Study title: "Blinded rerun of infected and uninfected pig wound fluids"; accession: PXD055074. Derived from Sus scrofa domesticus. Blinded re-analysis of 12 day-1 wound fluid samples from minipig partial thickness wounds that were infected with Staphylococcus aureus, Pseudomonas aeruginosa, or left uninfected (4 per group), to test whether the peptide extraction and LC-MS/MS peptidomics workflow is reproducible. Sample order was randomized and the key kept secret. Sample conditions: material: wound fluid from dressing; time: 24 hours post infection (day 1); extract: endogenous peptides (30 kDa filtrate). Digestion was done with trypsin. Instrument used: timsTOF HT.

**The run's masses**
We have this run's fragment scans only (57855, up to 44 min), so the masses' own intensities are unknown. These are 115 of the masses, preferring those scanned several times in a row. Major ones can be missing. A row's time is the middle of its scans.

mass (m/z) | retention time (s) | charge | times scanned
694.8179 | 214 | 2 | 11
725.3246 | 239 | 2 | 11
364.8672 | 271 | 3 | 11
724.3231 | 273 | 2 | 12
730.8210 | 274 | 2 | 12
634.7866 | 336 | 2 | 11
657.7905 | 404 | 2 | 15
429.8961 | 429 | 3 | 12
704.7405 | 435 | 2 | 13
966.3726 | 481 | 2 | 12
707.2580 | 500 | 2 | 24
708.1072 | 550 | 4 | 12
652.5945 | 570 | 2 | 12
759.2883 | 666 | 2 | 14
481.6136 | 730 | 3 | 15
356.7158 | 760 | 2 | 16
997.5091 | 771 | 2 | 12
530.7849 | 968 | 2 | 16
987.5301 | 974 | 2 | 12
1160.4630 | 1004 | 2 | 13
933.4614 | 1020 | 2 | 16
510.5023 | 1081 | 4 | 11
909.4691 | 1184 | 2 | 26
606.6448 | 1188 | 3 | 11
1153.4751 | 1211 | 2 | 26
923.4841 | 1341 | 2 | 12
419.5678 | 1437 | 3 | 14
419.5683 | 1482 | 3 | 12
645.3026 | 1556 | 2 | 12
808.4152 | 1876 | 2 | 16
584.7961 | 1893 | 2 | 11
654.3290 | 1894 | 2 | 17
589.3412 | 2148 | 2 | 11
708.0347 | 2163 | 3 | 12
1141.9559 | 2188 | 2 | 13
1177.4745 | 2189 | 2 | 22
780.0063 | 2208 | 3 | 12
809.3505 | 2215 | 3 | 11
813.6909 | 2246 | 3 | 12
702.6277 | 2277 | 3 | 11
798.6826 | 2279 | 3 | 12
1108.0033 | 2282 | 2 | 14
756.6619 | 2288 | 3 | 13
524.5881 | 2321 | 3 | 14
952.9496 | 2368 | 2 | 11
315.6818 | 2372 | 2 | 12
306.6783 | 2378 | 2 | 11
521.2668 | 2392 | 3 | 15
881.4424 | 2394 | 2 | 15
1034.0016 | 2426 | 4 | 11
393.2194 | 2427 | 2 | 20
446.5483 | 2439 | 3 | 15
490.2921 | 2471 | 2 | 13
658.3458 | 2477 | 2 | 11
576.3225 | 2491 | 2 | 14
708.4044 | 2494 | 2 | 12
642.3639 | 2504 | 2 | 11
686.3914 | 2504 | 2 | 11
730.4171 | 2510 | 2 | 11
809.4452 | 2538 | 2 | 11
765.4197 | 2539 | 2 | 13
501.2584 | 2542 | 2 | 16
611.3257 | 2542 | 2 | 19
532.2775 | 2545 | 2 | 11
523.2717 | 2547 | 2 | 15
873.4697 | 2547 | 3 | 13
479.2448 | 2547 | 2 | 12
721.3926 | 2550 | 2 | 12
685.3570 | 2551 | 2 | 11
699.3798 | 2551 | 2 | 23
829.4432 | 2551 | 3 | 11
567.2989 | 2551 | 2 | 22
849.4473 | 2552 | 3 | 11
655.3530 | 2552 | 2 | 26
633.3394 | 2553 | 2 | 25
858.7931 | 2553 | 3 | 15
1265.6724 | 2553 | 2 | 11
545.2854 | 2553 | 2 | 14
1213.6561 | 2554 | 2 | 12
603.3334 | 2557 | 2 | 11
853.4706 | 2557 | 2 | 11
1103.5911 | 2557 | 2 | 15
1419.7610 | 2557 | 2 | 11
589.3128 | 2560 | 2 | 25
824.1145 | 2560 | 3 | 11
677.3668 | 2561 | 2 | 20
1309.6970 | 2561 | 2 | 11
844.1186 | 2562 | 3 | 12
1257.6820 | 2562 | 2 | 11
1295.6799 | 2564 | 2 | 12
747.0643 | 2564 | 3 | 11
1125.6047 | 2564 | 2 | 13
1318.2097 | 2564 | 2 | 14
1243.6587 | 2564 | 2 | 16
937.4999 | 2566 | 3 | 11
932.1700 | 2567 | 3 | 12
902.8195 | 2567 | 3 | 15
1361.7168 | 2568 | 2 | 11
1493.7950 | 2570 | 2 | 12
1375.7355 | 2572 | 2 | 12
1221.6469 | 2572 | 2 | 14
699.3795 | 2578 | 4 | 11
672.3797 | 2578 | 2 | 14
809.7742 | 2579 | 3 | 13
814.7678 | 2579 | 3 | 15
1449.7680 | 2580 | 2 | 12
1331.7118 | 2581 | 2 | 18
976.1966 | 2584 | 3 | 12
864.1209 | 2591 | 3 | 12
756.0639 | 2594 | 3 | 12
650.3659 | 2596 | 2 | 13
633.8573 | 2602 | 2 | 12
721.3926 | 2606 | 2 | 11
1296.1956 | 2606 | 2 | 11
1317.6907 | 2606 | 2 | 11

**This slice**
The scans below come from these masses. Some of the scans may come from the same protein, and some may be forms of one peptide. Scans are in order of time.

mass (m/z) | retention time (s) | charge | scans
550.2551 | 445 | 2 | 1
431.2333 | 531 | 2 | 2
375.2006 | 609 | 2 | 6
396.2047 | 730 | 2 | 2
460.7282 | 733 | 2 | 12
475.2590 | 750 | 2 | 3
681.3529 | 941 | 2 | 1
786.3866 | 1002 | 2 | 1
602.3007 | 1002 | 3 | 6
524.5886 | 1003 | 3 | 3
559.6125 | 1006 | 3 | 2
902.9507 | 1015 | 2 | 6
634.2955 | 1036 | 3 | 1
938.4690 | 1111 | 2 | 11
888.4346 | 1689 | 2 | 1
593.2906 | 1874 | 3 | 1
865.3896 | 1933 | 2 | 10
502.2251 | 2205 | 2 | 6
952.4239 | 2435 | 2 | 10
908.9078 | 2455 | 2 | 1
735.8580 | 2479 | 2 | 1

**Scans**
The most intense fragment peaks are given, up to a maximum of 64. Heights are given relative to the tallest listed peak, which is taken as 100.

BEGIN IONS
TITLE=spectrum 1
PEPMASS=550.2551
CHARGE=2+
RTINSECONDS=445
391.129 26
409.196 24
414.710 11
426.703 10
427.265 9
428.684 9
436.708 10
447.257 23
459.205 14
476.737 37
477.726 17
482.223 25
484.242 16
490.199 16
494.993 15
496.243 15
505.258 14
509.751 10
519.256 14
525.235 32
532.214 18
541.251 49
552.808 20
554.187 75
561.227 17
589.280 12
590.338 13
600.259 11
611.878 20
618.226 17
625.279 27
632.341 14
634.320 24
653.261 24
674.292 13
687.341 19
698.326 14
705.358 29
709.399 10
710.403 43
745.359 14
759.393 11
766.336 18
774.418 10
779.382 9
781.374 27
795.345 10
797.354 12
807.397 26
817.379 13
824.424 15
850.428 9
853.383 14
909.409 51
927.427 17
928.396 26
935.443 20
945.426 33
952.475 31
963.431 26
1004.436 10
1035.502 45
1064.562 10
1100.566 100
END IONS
Putative peptide: M(ox)QDYVKQAT 0.99
Annotated peaks: 554.187 b4, 909.409 b7, 541.251 precursor-H2O²⁺, 476.737 y8²⁺, 952.475 y8, 963.431 b8-NH3, 391.129 b3, 807.397 y7-NH3, 482.223 b8-NH3²⁺, 653.261 b5, 447.257 y4, 935.443 y8-NH3, 824.424 y7, 709.399 y6, 427.265 int. VKQA

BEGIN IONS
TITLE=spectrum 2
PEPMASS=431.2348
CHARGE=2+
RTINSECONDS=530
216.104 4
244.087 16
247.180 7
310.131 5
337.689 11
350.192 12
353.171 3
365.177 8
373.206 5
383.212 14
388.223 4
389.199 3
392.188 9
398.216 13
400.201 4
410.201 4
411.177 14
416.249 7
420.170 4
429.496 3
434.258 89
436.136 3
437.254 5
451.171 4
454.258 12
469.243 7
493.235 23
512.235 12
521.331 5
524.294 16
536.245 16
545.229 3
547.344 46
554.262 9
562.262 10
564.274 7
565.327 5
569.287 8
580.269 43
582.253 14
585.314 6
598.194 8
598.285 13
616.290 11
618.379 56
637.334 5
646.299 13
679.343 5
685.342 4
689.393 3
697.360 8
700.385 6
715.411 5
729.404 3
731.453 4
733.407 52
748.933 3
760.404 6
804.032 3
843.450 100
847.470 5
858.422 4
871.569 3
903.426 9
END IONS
Putative peptide: QDALTSVK 0.99
Annotated peaks: 434.258 y4, 618.379 y6, 733.407 y7, 547.344 y5, 598.285 b6-H2O, 512.235 b5-NH3, 616.290 b6, 416.249 y4-H2O, 373.206 int. ALTS, 410.201 b4-H2O

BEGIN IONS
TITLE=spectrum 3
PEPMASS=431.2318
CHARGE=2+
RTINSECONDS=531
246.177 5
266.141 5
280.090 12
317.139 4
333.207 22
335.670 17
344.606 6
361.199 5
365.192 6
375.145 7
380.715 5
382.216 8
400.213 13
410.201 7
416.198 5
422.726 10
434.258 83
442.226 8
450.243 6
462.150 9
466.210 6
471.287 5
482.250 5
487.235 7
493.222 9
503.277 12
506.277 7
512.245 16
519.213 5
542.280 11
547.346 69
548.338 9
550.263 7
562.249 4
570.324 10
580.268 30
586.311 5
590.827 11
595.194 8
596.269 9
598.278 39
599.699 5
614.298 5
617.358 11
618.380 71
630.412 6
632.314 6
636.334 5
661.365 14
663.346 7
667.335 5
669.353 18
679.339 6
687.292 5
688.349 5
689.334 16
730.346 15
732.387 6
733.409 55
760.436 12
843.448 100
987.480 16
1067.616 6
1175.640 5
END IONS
Same precursor as scan 2 and at about the same time. The peaks in common include that scan's y4, y5, y6 and y7.
Putative peptide: QDALTSVK 0.99
Annotated peaks: 434.258 y4, 618.380 y6, 547.346 y5, 733.409 y7, 598.278 b6-H2O, 333.207 y3, 512.245 b5-NH3, 422.726 precursor-NH3²⁺, 410.201 b4-H2O, 246.177 y2

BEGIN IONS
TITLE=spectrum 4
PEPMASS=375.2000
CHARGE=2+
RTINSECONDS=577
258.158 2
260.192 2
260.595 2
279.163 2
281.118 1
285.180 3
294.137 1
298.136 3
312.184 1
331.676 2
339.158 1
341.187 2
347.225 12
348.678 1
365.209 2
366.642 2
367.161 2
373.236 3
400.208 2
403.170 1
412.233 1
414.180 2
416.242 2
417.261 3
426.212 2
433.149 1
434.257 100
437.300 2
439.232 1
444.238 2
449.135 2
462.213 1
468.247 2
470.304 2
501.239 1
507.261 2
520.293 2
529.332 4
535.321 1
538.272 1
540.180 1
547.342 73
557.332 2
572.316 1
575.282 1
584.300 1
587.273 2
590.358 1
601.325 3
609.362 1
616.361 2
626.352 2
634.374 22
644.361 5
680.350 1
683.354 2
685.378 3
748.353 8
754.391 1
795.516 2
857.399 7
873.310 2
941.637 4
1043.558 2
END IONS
Putative peptide: DSISSLK 0.99
Annotated peaks: 434.257 y4, 547.342 y5, 634.374 y6, 347.225 y3, 529.332 y5-H2O, 298.136 b3-H2O, 616.361 y6-H2O, 416.242 y4-H2O, 260.192 y2

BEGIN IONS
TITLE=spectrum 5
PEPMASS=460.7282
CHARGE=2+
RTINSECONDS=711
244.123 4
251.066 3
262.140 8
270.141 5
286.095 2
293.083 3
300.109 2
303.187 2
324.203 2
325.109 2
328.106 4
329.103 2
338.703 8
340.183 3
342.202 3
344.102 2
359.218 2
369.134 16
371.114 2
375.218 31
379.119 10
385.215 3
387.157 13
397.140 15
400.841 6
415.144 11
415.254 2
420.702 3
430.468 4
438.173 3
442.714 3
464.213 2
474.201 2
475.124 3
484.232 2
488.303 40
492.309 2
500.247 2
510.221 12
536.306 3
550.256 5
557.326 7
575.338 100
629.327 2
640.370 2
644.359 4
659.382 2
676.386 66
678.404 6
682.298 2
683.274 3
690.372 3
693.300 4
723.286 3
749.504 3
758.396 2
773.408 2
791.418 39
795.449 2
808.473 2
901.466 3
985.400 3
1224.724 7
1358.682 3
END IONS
Putative peptide: EDTSLLDK 0.99
Annotated peaks: 575.338 y5, 676.386 y6, 488.303 y4, 791.418 y7, 375.218 y3, 415.144 b4-H2O, 338.703 y6²⁺, 262.140 y2, 557.326 y5-H2O, 342.202 int. LLD, 773.408 y7-H2O, 415.254 int. TSLL

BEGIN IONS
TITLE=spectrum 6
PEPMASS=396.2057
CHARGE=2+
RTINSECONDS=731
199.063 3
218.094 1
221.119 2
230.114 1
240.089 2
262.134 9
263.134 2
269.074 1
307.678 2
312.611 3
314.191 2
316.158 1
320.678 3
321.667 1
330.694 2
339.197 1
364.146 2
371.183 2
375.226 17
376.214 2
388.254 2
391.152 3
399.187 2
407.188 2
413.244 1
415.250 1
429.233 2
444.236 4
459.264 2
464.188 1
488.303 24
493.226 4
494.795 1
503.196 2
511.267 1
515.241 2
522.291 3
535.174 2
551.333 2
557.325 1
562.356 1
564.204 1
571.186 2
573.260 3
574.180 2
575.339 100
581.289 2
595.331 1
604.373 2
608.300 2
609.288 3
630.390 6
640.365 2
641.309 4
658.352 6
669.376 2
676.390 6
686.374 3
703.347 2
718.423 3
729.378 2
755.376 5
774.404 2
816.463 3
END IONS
Relative to scan 5, the neutral mass is about 129.05 Da lighter. Recurring here: scan 5's y3, y4, y5 and y6.
Putative peptide: DTSLLDK 0.95
Annotated peaks: 575.339 y5, 488.303 y4, 375.226 y3, 676.390 y6, 429.233 int. SLLD, 399.187 b4-H2O, 557.325 y5-H2O

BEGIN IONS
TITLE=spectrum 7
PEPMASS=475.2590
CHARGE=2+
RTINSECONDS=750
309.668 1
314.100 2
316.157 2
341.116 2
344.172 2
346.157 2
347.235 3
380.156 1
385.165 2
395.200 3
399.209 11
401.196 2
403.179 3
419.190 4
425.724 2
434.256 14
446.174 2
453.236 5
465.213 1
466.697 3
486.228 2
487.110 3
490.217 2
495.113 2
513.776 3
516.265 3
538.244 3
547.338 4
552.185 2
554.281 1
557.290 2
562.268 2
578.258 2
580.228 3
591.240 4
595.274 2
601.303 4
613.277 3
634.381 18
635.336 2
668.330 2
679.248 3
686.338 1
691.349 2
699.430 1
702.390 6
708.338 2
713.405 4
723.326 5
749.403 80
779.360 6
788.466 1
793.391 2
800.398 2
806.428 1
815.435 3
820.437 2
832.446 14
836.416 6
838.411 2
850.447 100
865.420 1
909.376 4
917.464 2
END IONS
Relative to scan 4, this peptide measures about 200.12 Da heavier. The peaks in common include scan 4's y4, y5 and y6.
Putative peptide: VTDSISSLK 0.99
Annotated peaks: 850.447 y8, 749.403 y7, 634.381 y6, 832.446 y8-H2O, 434.256 y4, 547.338 y5, 516.265 b5, 403.179 b4, 347.235 y3, 385.165 b4-H2O, 425.724 y8²⁺

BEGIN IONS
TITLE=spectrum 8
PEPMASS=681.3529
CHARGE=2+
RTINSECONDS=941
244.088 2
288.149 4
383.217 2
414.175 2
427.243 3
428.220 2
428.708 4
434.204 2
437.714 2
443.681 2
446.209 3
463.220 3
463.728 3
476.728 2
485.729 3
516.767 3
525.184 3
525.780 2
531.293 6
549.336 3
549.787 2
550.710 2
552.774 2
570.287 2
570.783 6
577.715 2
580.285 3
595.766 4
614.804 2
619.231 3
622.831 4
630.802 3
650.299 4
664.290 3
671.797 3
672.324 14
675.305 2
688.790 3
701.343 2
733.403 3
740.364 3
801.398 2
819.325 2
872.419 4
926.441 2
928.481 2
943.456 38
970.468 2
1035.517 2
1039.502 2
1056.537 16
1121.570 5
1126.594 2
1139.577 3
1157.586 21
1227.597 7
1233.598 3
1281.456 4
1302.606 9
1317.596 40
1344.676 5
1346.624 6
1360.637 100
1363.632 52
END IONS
Putative peptide: QATRTAQDALTSV 0.85
Annotated peaks: 943.456 b9, 1157.586 b11, 1056.537 b10, 1227.597 b12-NH3, 570.783 b11-NH3²⁺, 872.419 b8, 1139.577 b11-H2O, 740.364 b7-NH3, 570.287 b11-H2O²⁺

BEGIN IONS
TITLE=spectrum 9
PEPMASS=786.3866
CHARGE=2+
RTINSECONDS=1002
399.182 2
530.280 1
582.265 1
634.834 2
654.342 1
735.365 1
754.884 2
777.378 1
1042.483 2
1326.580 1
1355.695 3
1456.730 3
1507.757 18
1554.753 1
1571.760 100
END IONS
Putative peptide: DTSLLDKM(ox)QDYVK 0.90
Annotated peaks: 1571.760 precursor, 1355.695 y11, 1456.730 y12, 399.182 b4-H2O, 634.834 y10²⁺, 1042.483 y8, 735.365 y6-CH4SO, 777.378 precursor-H2O²⁺, 1326.580 b11, 530.280 b5, 582.265 b10²⁺

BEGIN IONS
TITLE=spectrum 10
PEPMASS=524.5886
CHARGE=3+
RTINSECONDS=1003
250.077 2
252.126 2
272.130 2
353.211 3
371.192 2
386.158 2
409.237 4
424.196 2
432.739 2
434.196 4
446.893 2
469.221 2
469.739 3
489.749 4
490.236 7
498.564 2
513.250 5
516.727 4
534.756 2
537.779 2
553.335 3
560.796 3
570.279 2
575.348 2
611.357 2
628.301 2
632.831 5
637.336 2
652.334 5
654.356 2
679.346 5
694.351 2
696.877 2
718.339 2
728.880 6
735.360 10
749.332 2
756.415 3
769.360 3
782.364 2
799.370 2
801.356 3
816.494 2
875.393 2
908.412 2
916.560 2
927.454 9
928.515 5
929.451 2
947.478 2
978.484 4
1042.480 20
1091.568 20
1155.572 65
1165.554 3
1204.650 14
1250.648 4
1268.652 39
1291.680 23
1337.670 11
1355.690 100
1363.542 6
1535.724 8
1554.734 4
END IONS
Compared with scan 6, this peptide measures about 780.35 Da heavier. Shifted by that mass: that scan's y3 to 1155.572 (y9 here), y4 to 1268.652 (y10 here), y5 to 1355.690 (y11 here).
Putative peptide: DTSLLDKM(ox)QDYVK 0.99
Annotated peaks: 1355.690 y11, 1155.572 y9, 1268.652 y10, 1042.480 y8, 1091.568 y9-CH4SO, 1204.650 y10-CH4SO, 1337.670 y11-H2O, 927.454 y7, 728.880 y12²⁺, 652.334 y5, 978.484 y8-CH4SO, 409.237 y3, 1250.648 y10-H2O, 799.370 y6, 696.877 y12-CH4SO²⁺

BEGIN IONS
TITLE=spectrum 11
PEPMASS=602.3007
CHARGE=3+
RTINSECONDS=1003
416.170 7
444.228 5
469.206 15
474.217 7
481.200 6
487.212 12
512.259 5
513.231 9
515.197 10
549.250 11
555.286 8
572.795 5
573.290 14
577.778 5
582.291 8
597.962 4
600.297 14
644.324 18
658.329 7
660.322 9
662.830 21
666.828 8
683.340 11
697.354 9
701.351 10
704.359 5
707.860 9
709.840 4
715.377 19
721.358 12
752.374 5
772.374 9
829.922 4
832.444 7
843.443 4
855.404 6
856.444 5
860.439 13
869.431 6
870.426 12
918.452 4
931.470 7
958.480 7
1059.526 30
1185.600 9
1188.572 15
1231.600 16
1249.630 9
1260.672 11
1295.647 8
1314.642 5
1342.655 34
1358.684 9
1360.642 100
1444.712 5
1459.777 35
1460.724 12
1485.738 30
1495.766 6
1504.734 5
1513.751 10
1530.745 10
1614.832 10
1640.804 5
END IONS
Putative peptide: TAQDALTSVKESEVAQQ 0.99
Annotated peaks: 1360.642 b13, 1342.655 b13-H2O, 1231.600 b12, 1188.572 y11-NH3, 469.206 b5-H2O, 600.297 b6, 870.426 b9-NH3, 721.358 b14-H2O²⁺, 487.212 b5, 683.340 b7-H2O, 1513.751 b15-NH3, 1530.745 b15, 701.351 b7, 582.291 b6-H2O, 416.170 b4, 474.217 int. KESE, 869.431 b9-H2O, 1640.804 b16-H2O, 572.795 b11²⁺, 1504.734 y14, 829.922 b16²⁺, 918.452 y8

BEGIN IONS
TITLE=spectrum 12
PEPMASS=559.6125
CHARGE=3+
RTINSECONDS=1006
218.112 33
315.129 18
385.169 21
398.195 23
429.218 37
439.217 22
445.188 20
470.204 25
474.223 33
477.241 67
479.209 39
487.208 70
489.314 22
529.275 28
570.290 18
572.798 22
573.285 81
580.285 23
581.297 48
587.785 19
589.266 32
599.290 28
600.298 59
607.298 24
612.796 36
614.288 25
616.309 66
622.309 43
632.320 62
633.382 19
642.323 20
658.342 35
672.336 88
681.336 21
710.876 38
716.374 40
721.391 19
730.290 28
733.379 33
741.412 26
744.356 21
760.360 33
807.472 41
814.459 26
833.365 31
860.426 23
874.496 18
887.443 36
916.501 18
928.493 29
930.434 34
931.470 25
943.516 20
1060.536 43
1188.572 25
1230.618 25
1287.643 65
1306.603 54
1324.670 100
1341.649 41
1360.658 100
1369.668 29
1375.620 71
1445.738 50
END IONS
Relative to scan 11, this peptide measures about 128.06 Da lighter. Shared peaks include that scan's b5, b6, b11²⁺ and b13.
Putative peptide: TAQDALTSVKESEVAQ 0.75
Annotated peaks: 1360.658 b13, 487.208 b5, 616.309 b12²⁺, 600.298 b6, 887.443 b9, 218.112 y2, 607.298 b12-H2O²⁺, 572.798 b11²⁺, 744.356 y14-NH3²⁺, 445.188 int. ESEV, 315.129 int. AQD

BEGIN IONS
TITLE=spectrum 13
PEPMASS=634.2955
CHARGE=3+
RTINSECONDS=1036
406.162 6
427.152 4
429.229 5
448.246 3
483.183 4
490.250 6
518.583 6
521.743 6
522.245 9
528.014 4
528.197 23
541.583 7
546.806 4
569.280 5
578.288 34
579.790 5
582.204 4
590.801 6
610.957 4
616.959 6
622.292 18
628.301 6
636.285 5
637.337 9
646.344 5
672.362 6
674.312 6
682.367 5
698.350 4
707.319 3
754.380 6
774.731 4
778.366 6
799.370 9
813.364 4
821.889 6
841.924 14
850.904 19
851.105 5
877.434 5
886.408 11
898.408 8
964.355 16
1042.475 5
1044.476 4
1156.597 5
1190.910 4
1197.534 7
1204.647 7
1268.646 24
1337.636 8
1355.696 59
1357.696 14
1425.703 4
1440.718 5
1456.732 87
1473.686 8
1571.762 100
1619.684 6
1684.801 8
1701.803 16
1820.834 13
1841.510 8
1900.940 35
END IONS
Against scan 9, the neutral mass is about 329.11 Da heavier. Shared peaks include that scan's y8, y11 and y12.
Putative peptide: EAEDTSLLDKM(ox)QDYVK 0.99
Annotated peaks: 1571.762 y13, 1456.732 y12, 1355.696 y11, 578.288 y9²⁺, 1268.646 y10, 528.197 b5-H2O, 850.904 y14²⁺, 886.408 y15²⁺, 799.370 y6, 1204.647 y10-CH4SO, 521.743 y8²⁺, 628.301 precursor-H2O³⁺, 569.280 y9-H2O²⁺, 1042.475 y8, 877.434 y15-H2O²⁺, 427.152 b4-H2O

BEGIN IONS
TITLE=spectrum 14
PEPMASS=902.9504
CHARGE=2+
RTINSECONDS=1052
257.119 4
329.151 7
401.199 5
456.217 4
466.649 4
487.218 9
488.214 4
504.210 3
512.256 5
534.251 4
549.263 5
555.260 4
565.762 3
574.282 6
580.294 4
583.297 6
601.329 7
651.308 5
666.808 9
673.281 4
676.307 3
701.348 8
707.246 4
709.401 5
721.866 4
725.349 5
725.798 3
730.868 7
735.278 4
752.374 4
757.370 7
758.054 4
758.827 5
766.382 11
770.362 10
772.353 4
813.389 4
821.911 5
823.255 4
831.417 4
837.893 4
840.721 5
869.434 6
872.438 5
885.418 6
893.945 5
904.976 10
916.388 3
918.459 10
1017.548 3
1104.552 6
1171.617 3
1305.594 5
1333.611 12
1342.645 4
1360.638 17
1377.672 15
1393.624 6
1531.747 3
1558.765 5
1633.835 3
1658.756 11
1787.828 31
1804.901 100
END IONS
Same neutral mass as scan 11, at another charge. The peaks in common include scan 11's b5, b7, b13 and y8.
Putative peptide: TAQDALTSVKESEVAQQ 0.75
Annotated peaks: 1804.901 precursor, 1360.638 b13, 770.362 b8-H2O, 918.459 y8, 487.218 b5, 701.348 b7, 329.151 y3-NH3, 757.370 b15-NH3²⁺, 1104.552 y10, 574.282 y5, 869.434 b9-H2O, 893.945 precursor-H2O²⁺, 721.866 b14-NH3²⁺, 772.353 y7-H2O, 1342.645 b13-H2O

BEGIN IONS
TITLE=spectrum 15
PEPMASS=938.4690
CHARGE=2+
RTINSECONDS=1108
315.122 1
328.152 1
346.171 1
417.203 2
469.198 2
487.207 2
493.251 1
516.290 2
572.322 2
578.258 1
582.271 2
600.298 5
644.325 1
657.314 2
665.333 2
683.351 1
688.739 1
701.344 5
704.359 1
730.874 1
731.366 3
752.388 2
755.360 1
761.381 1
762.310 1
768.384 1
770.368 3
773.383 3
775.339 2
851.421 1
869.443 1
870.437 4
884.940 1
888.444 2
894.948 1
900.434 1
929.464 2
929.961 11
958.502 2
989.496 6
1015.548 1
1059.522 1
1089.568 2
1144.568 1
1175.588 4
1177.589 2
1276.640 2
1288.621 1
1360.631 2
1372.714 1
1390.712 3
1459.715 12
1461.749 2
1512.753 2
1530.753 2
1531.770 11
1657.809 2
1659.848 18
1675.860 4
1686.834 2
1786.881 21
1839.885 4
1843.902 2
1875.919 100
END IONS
Compared with scan 11, this peptide measures about 71.04 Da heavier. Recurring here: scan 11's b5, b6, b7 and b15. Shifted by that mass: scan 11's y8 to 989.496 (y9 here).
Putative peptide: TAQDALTSVKESEVAQQA 0.99
Annotated peaks: 1875.919 precursor, 1786.881 b17, 1459.715 b14, 929.961 precursor-NH3²⁺, 989.496 y9, 600.298 b6, 701.344 b7, 1175.588 y11, 870.437 b9-NH3, 770.368 b8-H2O, 469.198 b5-H2O, 1276.640 y12, 1530.753 b15, 487.207 b5, 417.203 y4, 929.464 precursor-H2O²⁺, 1512.753 b15-H2O, 1686.834 y16-NH3, 730.874 y14²⁺, 346.171 y3, 1015.548 b10, 1372.714 y13-NH3, 884.940 b17-H2O²⁺, 869.443 b9-H2O, 1144.568 b11

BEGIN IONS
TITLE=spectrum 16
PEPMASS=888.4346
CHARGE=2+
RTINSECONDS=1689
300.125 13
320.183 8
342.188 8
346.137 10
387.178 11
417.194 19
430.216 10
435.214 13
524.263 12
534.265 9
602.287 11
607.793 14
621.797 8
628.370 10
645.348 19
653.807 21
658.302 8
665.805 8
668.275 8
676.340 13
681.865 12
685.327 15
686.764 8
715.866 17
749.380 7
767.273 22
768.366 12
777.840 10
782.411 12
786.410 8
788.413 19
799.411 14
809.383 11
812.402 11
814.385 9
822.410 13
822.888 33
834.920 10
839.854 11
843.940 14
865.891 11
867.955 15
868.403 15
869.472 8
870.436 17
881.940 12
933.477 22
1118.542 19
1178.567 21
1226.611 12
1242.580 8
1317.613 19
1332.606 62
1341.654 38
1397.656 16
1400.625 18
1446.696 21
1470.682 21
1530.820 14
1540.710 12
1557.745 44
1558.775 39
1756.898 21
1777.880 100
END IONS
Putative peptide: ESEVAQQARGWVTDSI 0.35
Annotated peaks: 1557.745 b14, 1341.654 b12, 822.888 b15²⁺, 933.477 y8, 417.194 y4-H2O, 715.866 y13²⁺, 435.214 y4, 1540.710 b14-NH3, 814.385 b15-NH3²⁺, 621.797 b11²⁺, 1242.580 b11

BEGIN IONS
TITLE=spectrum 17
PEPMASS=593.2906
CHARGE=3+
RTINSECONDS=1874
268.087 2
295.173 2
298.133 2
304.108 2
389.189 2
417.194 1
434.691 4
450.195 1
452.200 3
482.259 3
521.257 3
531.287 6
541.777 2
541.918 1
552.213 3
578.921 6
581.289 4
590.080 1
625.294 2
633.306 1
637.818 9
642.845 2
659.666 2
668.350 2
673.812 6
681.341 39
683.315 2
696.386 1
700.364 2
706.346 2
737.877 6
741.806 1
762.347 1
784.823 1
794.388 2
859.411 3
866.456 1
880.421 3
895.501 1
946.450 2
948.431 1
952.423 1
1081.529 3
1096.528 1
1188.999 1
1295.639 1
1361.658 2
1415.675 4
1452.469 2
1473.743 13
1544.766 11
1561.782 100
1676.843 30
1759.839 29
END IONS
Putative peptide: TDSISSLKDYWSTFK 0.99
Annotated peaks: 1561.782 y13, 681.341 y11²⁺, 1676.843 y14, 1544.766 y13-NH3, 637.818 y10²⁺, 737.877 y12²⁺, 482.259 y4, 683.315 b12-H2O²⁺, 668.350 y5, 304.108 b3, 1361.658 y11, 417.194 b4

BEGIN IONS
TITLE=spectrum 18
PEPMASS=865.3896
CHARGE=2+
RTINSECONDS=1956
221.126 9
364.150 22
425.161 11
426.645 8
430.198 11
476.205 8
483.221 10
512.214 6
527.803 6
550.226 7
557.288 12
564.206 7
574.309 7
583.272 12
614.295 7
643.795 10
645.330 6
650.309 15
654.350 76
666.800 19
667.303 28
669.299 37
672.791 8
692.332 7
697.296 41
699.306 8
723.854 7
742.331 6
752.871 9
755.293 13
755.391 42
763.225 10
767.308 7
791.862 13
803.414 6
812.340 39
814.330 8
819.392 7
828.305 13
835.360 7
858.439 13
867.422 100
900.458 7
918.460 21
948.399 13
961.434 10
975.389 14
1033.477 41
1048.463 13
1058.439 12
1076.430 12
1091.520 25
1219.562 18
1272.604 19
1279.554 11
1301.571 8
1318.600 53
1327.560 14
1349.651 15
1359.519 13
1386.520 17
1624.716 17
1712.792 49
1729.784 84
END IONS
Putative peptide: FTDFWDYTPKPEPS 0.99
Annotated peaks: 654.350 y6, 755.391 y7, 1033.477 y9, 697.296 b5, 812.340 b6, 669.299 a5, 364.150 b3, 918.460 y8, 1219.562 y10, 1624.716 b13, 975.389 b7, 791.862 y13²⁺, 1076.430 b8, 557.288 y5, 1058.439 b8-H2O, 221.126 a2, 1301.571 b10, 550.226 int. TDFW, 900.458 y8-H2O, 564.206 int. DFWD

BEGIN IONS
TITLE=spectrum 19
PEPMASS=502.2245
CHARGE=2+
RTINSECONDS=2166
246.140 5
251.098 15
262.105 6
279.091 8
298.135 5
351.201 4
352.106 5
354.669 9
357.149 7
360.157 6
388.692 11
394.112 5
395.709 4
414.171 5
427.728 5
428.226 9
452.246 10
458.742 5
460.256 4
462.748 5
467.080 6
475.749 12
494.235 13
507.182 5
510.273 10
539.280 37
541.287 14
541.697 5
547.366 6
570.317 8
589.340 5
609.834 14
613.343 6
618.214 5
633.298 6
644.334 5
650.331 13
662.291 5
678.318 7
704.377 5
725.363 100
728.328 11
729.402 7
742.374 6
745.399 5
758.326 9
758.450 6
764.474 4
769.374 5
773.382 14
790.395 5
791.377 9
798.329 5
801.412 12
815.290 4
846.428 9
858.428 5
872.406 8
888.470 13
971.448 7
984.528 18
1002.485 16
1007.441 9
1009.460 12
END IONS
Putative peptide: DYWSTFKG 0.98
Annotated peaks: 725.363 y6, 539.280 y5, 251.098 a2, 452.246 y4, 354.669 y6-NH3²⁺, 351.201 y3

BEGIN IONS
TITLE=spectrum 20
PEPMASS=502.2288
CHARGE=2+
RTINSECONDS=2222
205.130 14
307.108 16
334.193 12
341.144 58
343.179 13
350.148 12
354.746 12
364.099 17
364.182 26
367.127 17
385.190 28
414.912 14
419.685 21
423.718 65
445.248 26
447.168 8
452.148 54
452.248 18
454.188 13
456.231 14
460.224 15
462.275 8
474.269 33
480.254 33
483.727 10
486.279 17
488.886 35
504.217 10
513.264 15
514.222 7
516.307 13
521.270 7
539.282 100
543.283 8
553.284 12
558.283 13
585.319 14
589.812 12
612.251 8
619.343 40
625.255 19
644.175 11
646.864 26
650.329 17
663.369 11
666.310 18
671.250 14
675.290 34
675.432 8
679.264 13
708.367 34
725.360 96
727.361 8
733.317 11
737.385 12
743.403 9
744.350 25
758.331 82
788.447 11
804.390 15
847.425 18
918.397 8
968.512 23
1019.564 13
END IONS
Same precursor as scan 19. The peaks in common include that scan's y4, y5 and y6.
Putative peptide: DYWSTFKG 0.80
Annotated peaks: 539.282 y5, 725.360 y6, 452.248 y4, 447.168 b3-H2O, 521.270 y5-H2O

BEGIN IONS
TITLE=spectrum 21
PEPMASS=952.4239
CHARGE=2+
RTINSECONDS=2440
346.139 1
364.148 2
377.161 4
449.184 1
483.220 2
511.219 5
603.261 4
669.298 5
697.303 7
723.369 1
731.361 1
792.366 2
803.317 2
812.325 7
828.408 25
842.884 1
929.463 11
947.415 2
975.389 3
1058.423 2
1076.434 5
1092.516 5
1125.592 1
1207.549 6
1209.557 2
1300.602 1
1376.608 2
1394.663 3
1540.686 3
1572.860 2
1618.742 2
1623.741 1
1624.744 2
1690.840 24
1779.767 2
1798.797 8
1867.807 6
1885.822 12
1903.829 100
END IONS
Relative to scan 18, this peptide measures about 174.07 Da heavier. The peaks in common include scan 18's b3, b5, b6, b7, b8 and b13. Shifted by that mass: that scan's y5 to 731.361 (y7 here), y6 to 828.408 (y8 here), y7 to 929.463 (y9 here), y8 to 1092.516 (y10 here), y9 to 1207.549 (y11 here).
Putative peptide: FTDFWDYTPKPEPSSS 0.99
Annotated peaks: 1903.829 precursor, 828.408 y8, 929.463 y9, 1798.797 b15, 697.303 b5, 812.325 b6, 1207.549 y11, 1092.516 y10, 511.219 b4, 1076.434 b8, 377.161 y4, 603.261 y6, 1540.686 y13, 975.389 b7, 1624.744 b13, 364.148 b3, 1058.423 b8-H2O, 1376.608 y12-NH3, 731.361 y7, 449.184 int. DFW, 346.139 b3-H2O

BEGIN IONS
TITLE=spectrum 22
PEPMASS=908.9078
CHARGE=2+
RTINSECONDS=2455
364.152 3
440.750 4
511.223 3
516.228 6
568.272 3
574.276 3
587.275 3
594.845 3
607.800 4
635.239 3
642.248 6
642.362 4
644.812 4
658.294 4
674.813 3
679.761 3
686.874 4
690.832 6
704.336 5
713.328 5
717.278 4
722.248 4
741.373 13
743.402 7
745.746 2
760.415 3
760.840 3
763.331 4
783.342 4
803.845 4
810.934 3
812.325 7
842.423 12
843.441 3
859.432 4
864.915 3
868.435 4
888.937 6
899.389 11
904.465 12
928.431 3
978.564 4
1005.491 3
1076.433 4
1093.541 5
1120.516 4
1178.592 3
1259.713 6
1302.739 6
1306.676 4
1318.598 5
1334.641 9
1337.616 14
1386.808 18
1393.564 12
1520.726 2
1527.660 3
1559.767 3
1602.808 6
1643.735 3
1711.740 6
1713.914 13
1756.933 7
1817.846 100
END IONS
Compared with scan 21, this peptide measures about 87.03 Da lighter. The peaks in common include that scan's b3, b4, b6 and b8. Shifted by that mass: scan 21's b15 to 1711.740 (b14 here), y6 to 516.228 (y5 here), y8 to 741.373 (y7 here), y9 to 842.423 (y8 here), y10 to 1005.491 (y9 here).
Putative peptide: FTDFWDYTPKPEPSS 0.90
Annotated peaks: 741.373 y7, 842.423 y8, 812.325 b6, 516.228 y5, 1711.740 b14, 1120.516 y10, 1076.433 b8, 1005.491 y9, 511.223 b4, 364.152 b3, 1527.660 b12

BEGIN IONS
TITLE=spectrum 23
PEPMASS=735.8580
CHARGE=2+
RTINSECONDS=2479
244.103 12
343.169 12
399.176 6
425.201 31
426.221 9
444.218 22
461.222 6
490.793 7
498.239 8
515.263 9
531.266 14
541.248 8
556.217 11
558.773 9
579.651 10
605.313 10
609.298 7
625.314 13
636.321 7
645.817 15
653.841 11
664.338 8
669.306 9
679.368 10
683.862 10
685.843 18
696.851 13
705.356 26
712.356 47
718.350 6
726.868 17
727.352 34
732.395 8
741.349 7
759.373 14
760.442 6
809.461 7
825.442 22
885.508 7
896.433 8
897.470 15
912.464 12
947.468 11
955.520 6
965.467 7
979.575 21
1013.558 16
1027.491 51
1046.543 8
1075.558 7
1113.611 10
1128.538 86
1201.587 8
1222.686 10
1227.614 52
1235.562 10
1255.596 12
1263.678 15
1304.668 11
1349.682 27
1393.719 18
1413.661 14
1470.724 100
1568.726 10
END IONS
Putative peptide: GWVTDSISSLKDY 0.99
Annotated peaks: 1128.538 y10, 1227.614 y11, 1027.491 y9, 712.356 y6, 727.352 precursor-NH3²⁺, 425.201 y3, 825.442 y7, 444.218 b4, 726.868 precursor-H2O²⁺, 759.373 b7, 625.314 y5, 912.464 y8, 605.313 y11-H2O²⁺, 426.221 b4-H2O, 541.248 b5-H2O, 741.349 b7-H2O, 636.321 b12-H2O²⁺

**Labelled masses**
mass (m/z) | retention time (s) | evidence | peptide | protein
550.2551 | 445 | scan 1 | M(ox)QDYVKQAT | APOC3
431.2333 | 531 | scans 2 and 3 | QDALTSVK | APOC3
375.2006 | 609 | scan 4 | DSISSLK | APOC3
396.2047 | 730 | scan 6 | DTSLLDK | APOC3
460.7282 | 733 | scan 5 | EDTSLLDK | APOC3
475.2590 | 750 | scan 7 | VTDSISSLK | APOC3
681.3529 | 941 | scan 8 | QATRTAQDALTSV | APOC3
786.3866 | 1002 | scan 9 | DTSLLDKM(ox)QDYVK | APOC3
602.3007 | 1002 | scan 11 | TAQDALTSVKESEVAQQ | APOC3
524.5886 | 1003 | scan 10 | DTSLLDKM(ox)QDYVK | APOC3
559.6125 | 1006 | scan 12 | TAQDALTSVKESEVAQ (uncertain) | APOC3, if the peptide is right
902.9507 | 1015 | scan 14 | TAQDALTSVKESEVAQQ (uncertain) | APOC3, if the peptide is right
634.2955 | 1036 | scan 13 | EAEDTSLLDKM(ox)QDYVK | APOC3
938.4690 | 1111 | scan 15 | TAQDALTSVKESEVAQQA | APOC3
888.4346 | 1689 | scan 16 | ESEVAQQARGWVTDSI (only a guess) | APOC3, if the peptide is right
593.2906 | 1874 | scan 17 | TDSISSLKDYWSTFK | APOC3
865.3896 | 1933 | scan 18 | FTDFWDYTPKPEPS | APOC3
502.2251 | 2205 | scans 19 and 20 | DYWSTFKG | APOC3
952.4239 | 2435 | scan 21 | FTDFWDYTPKPEPSSS | APOC3
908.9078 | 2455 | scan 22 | FTDFWDYTPKPEPSS | APOC3
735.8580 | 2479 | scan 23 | GWVTDSISSLKDY | APOC3

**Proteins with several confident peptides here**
- Scans 1, 2, 3, 4, 5, 6, 7, 8, 9, 10, 11, 13, 15, 17, 18, 19, 21, 22 and 23: 17 peptides of Apolipoprotein C-III (APOC3, P27917). These scans cover residues 22-59, 61-79 and 81-96 of its 96 residues. Scans 12, 14, 16 and 20 may belong here too.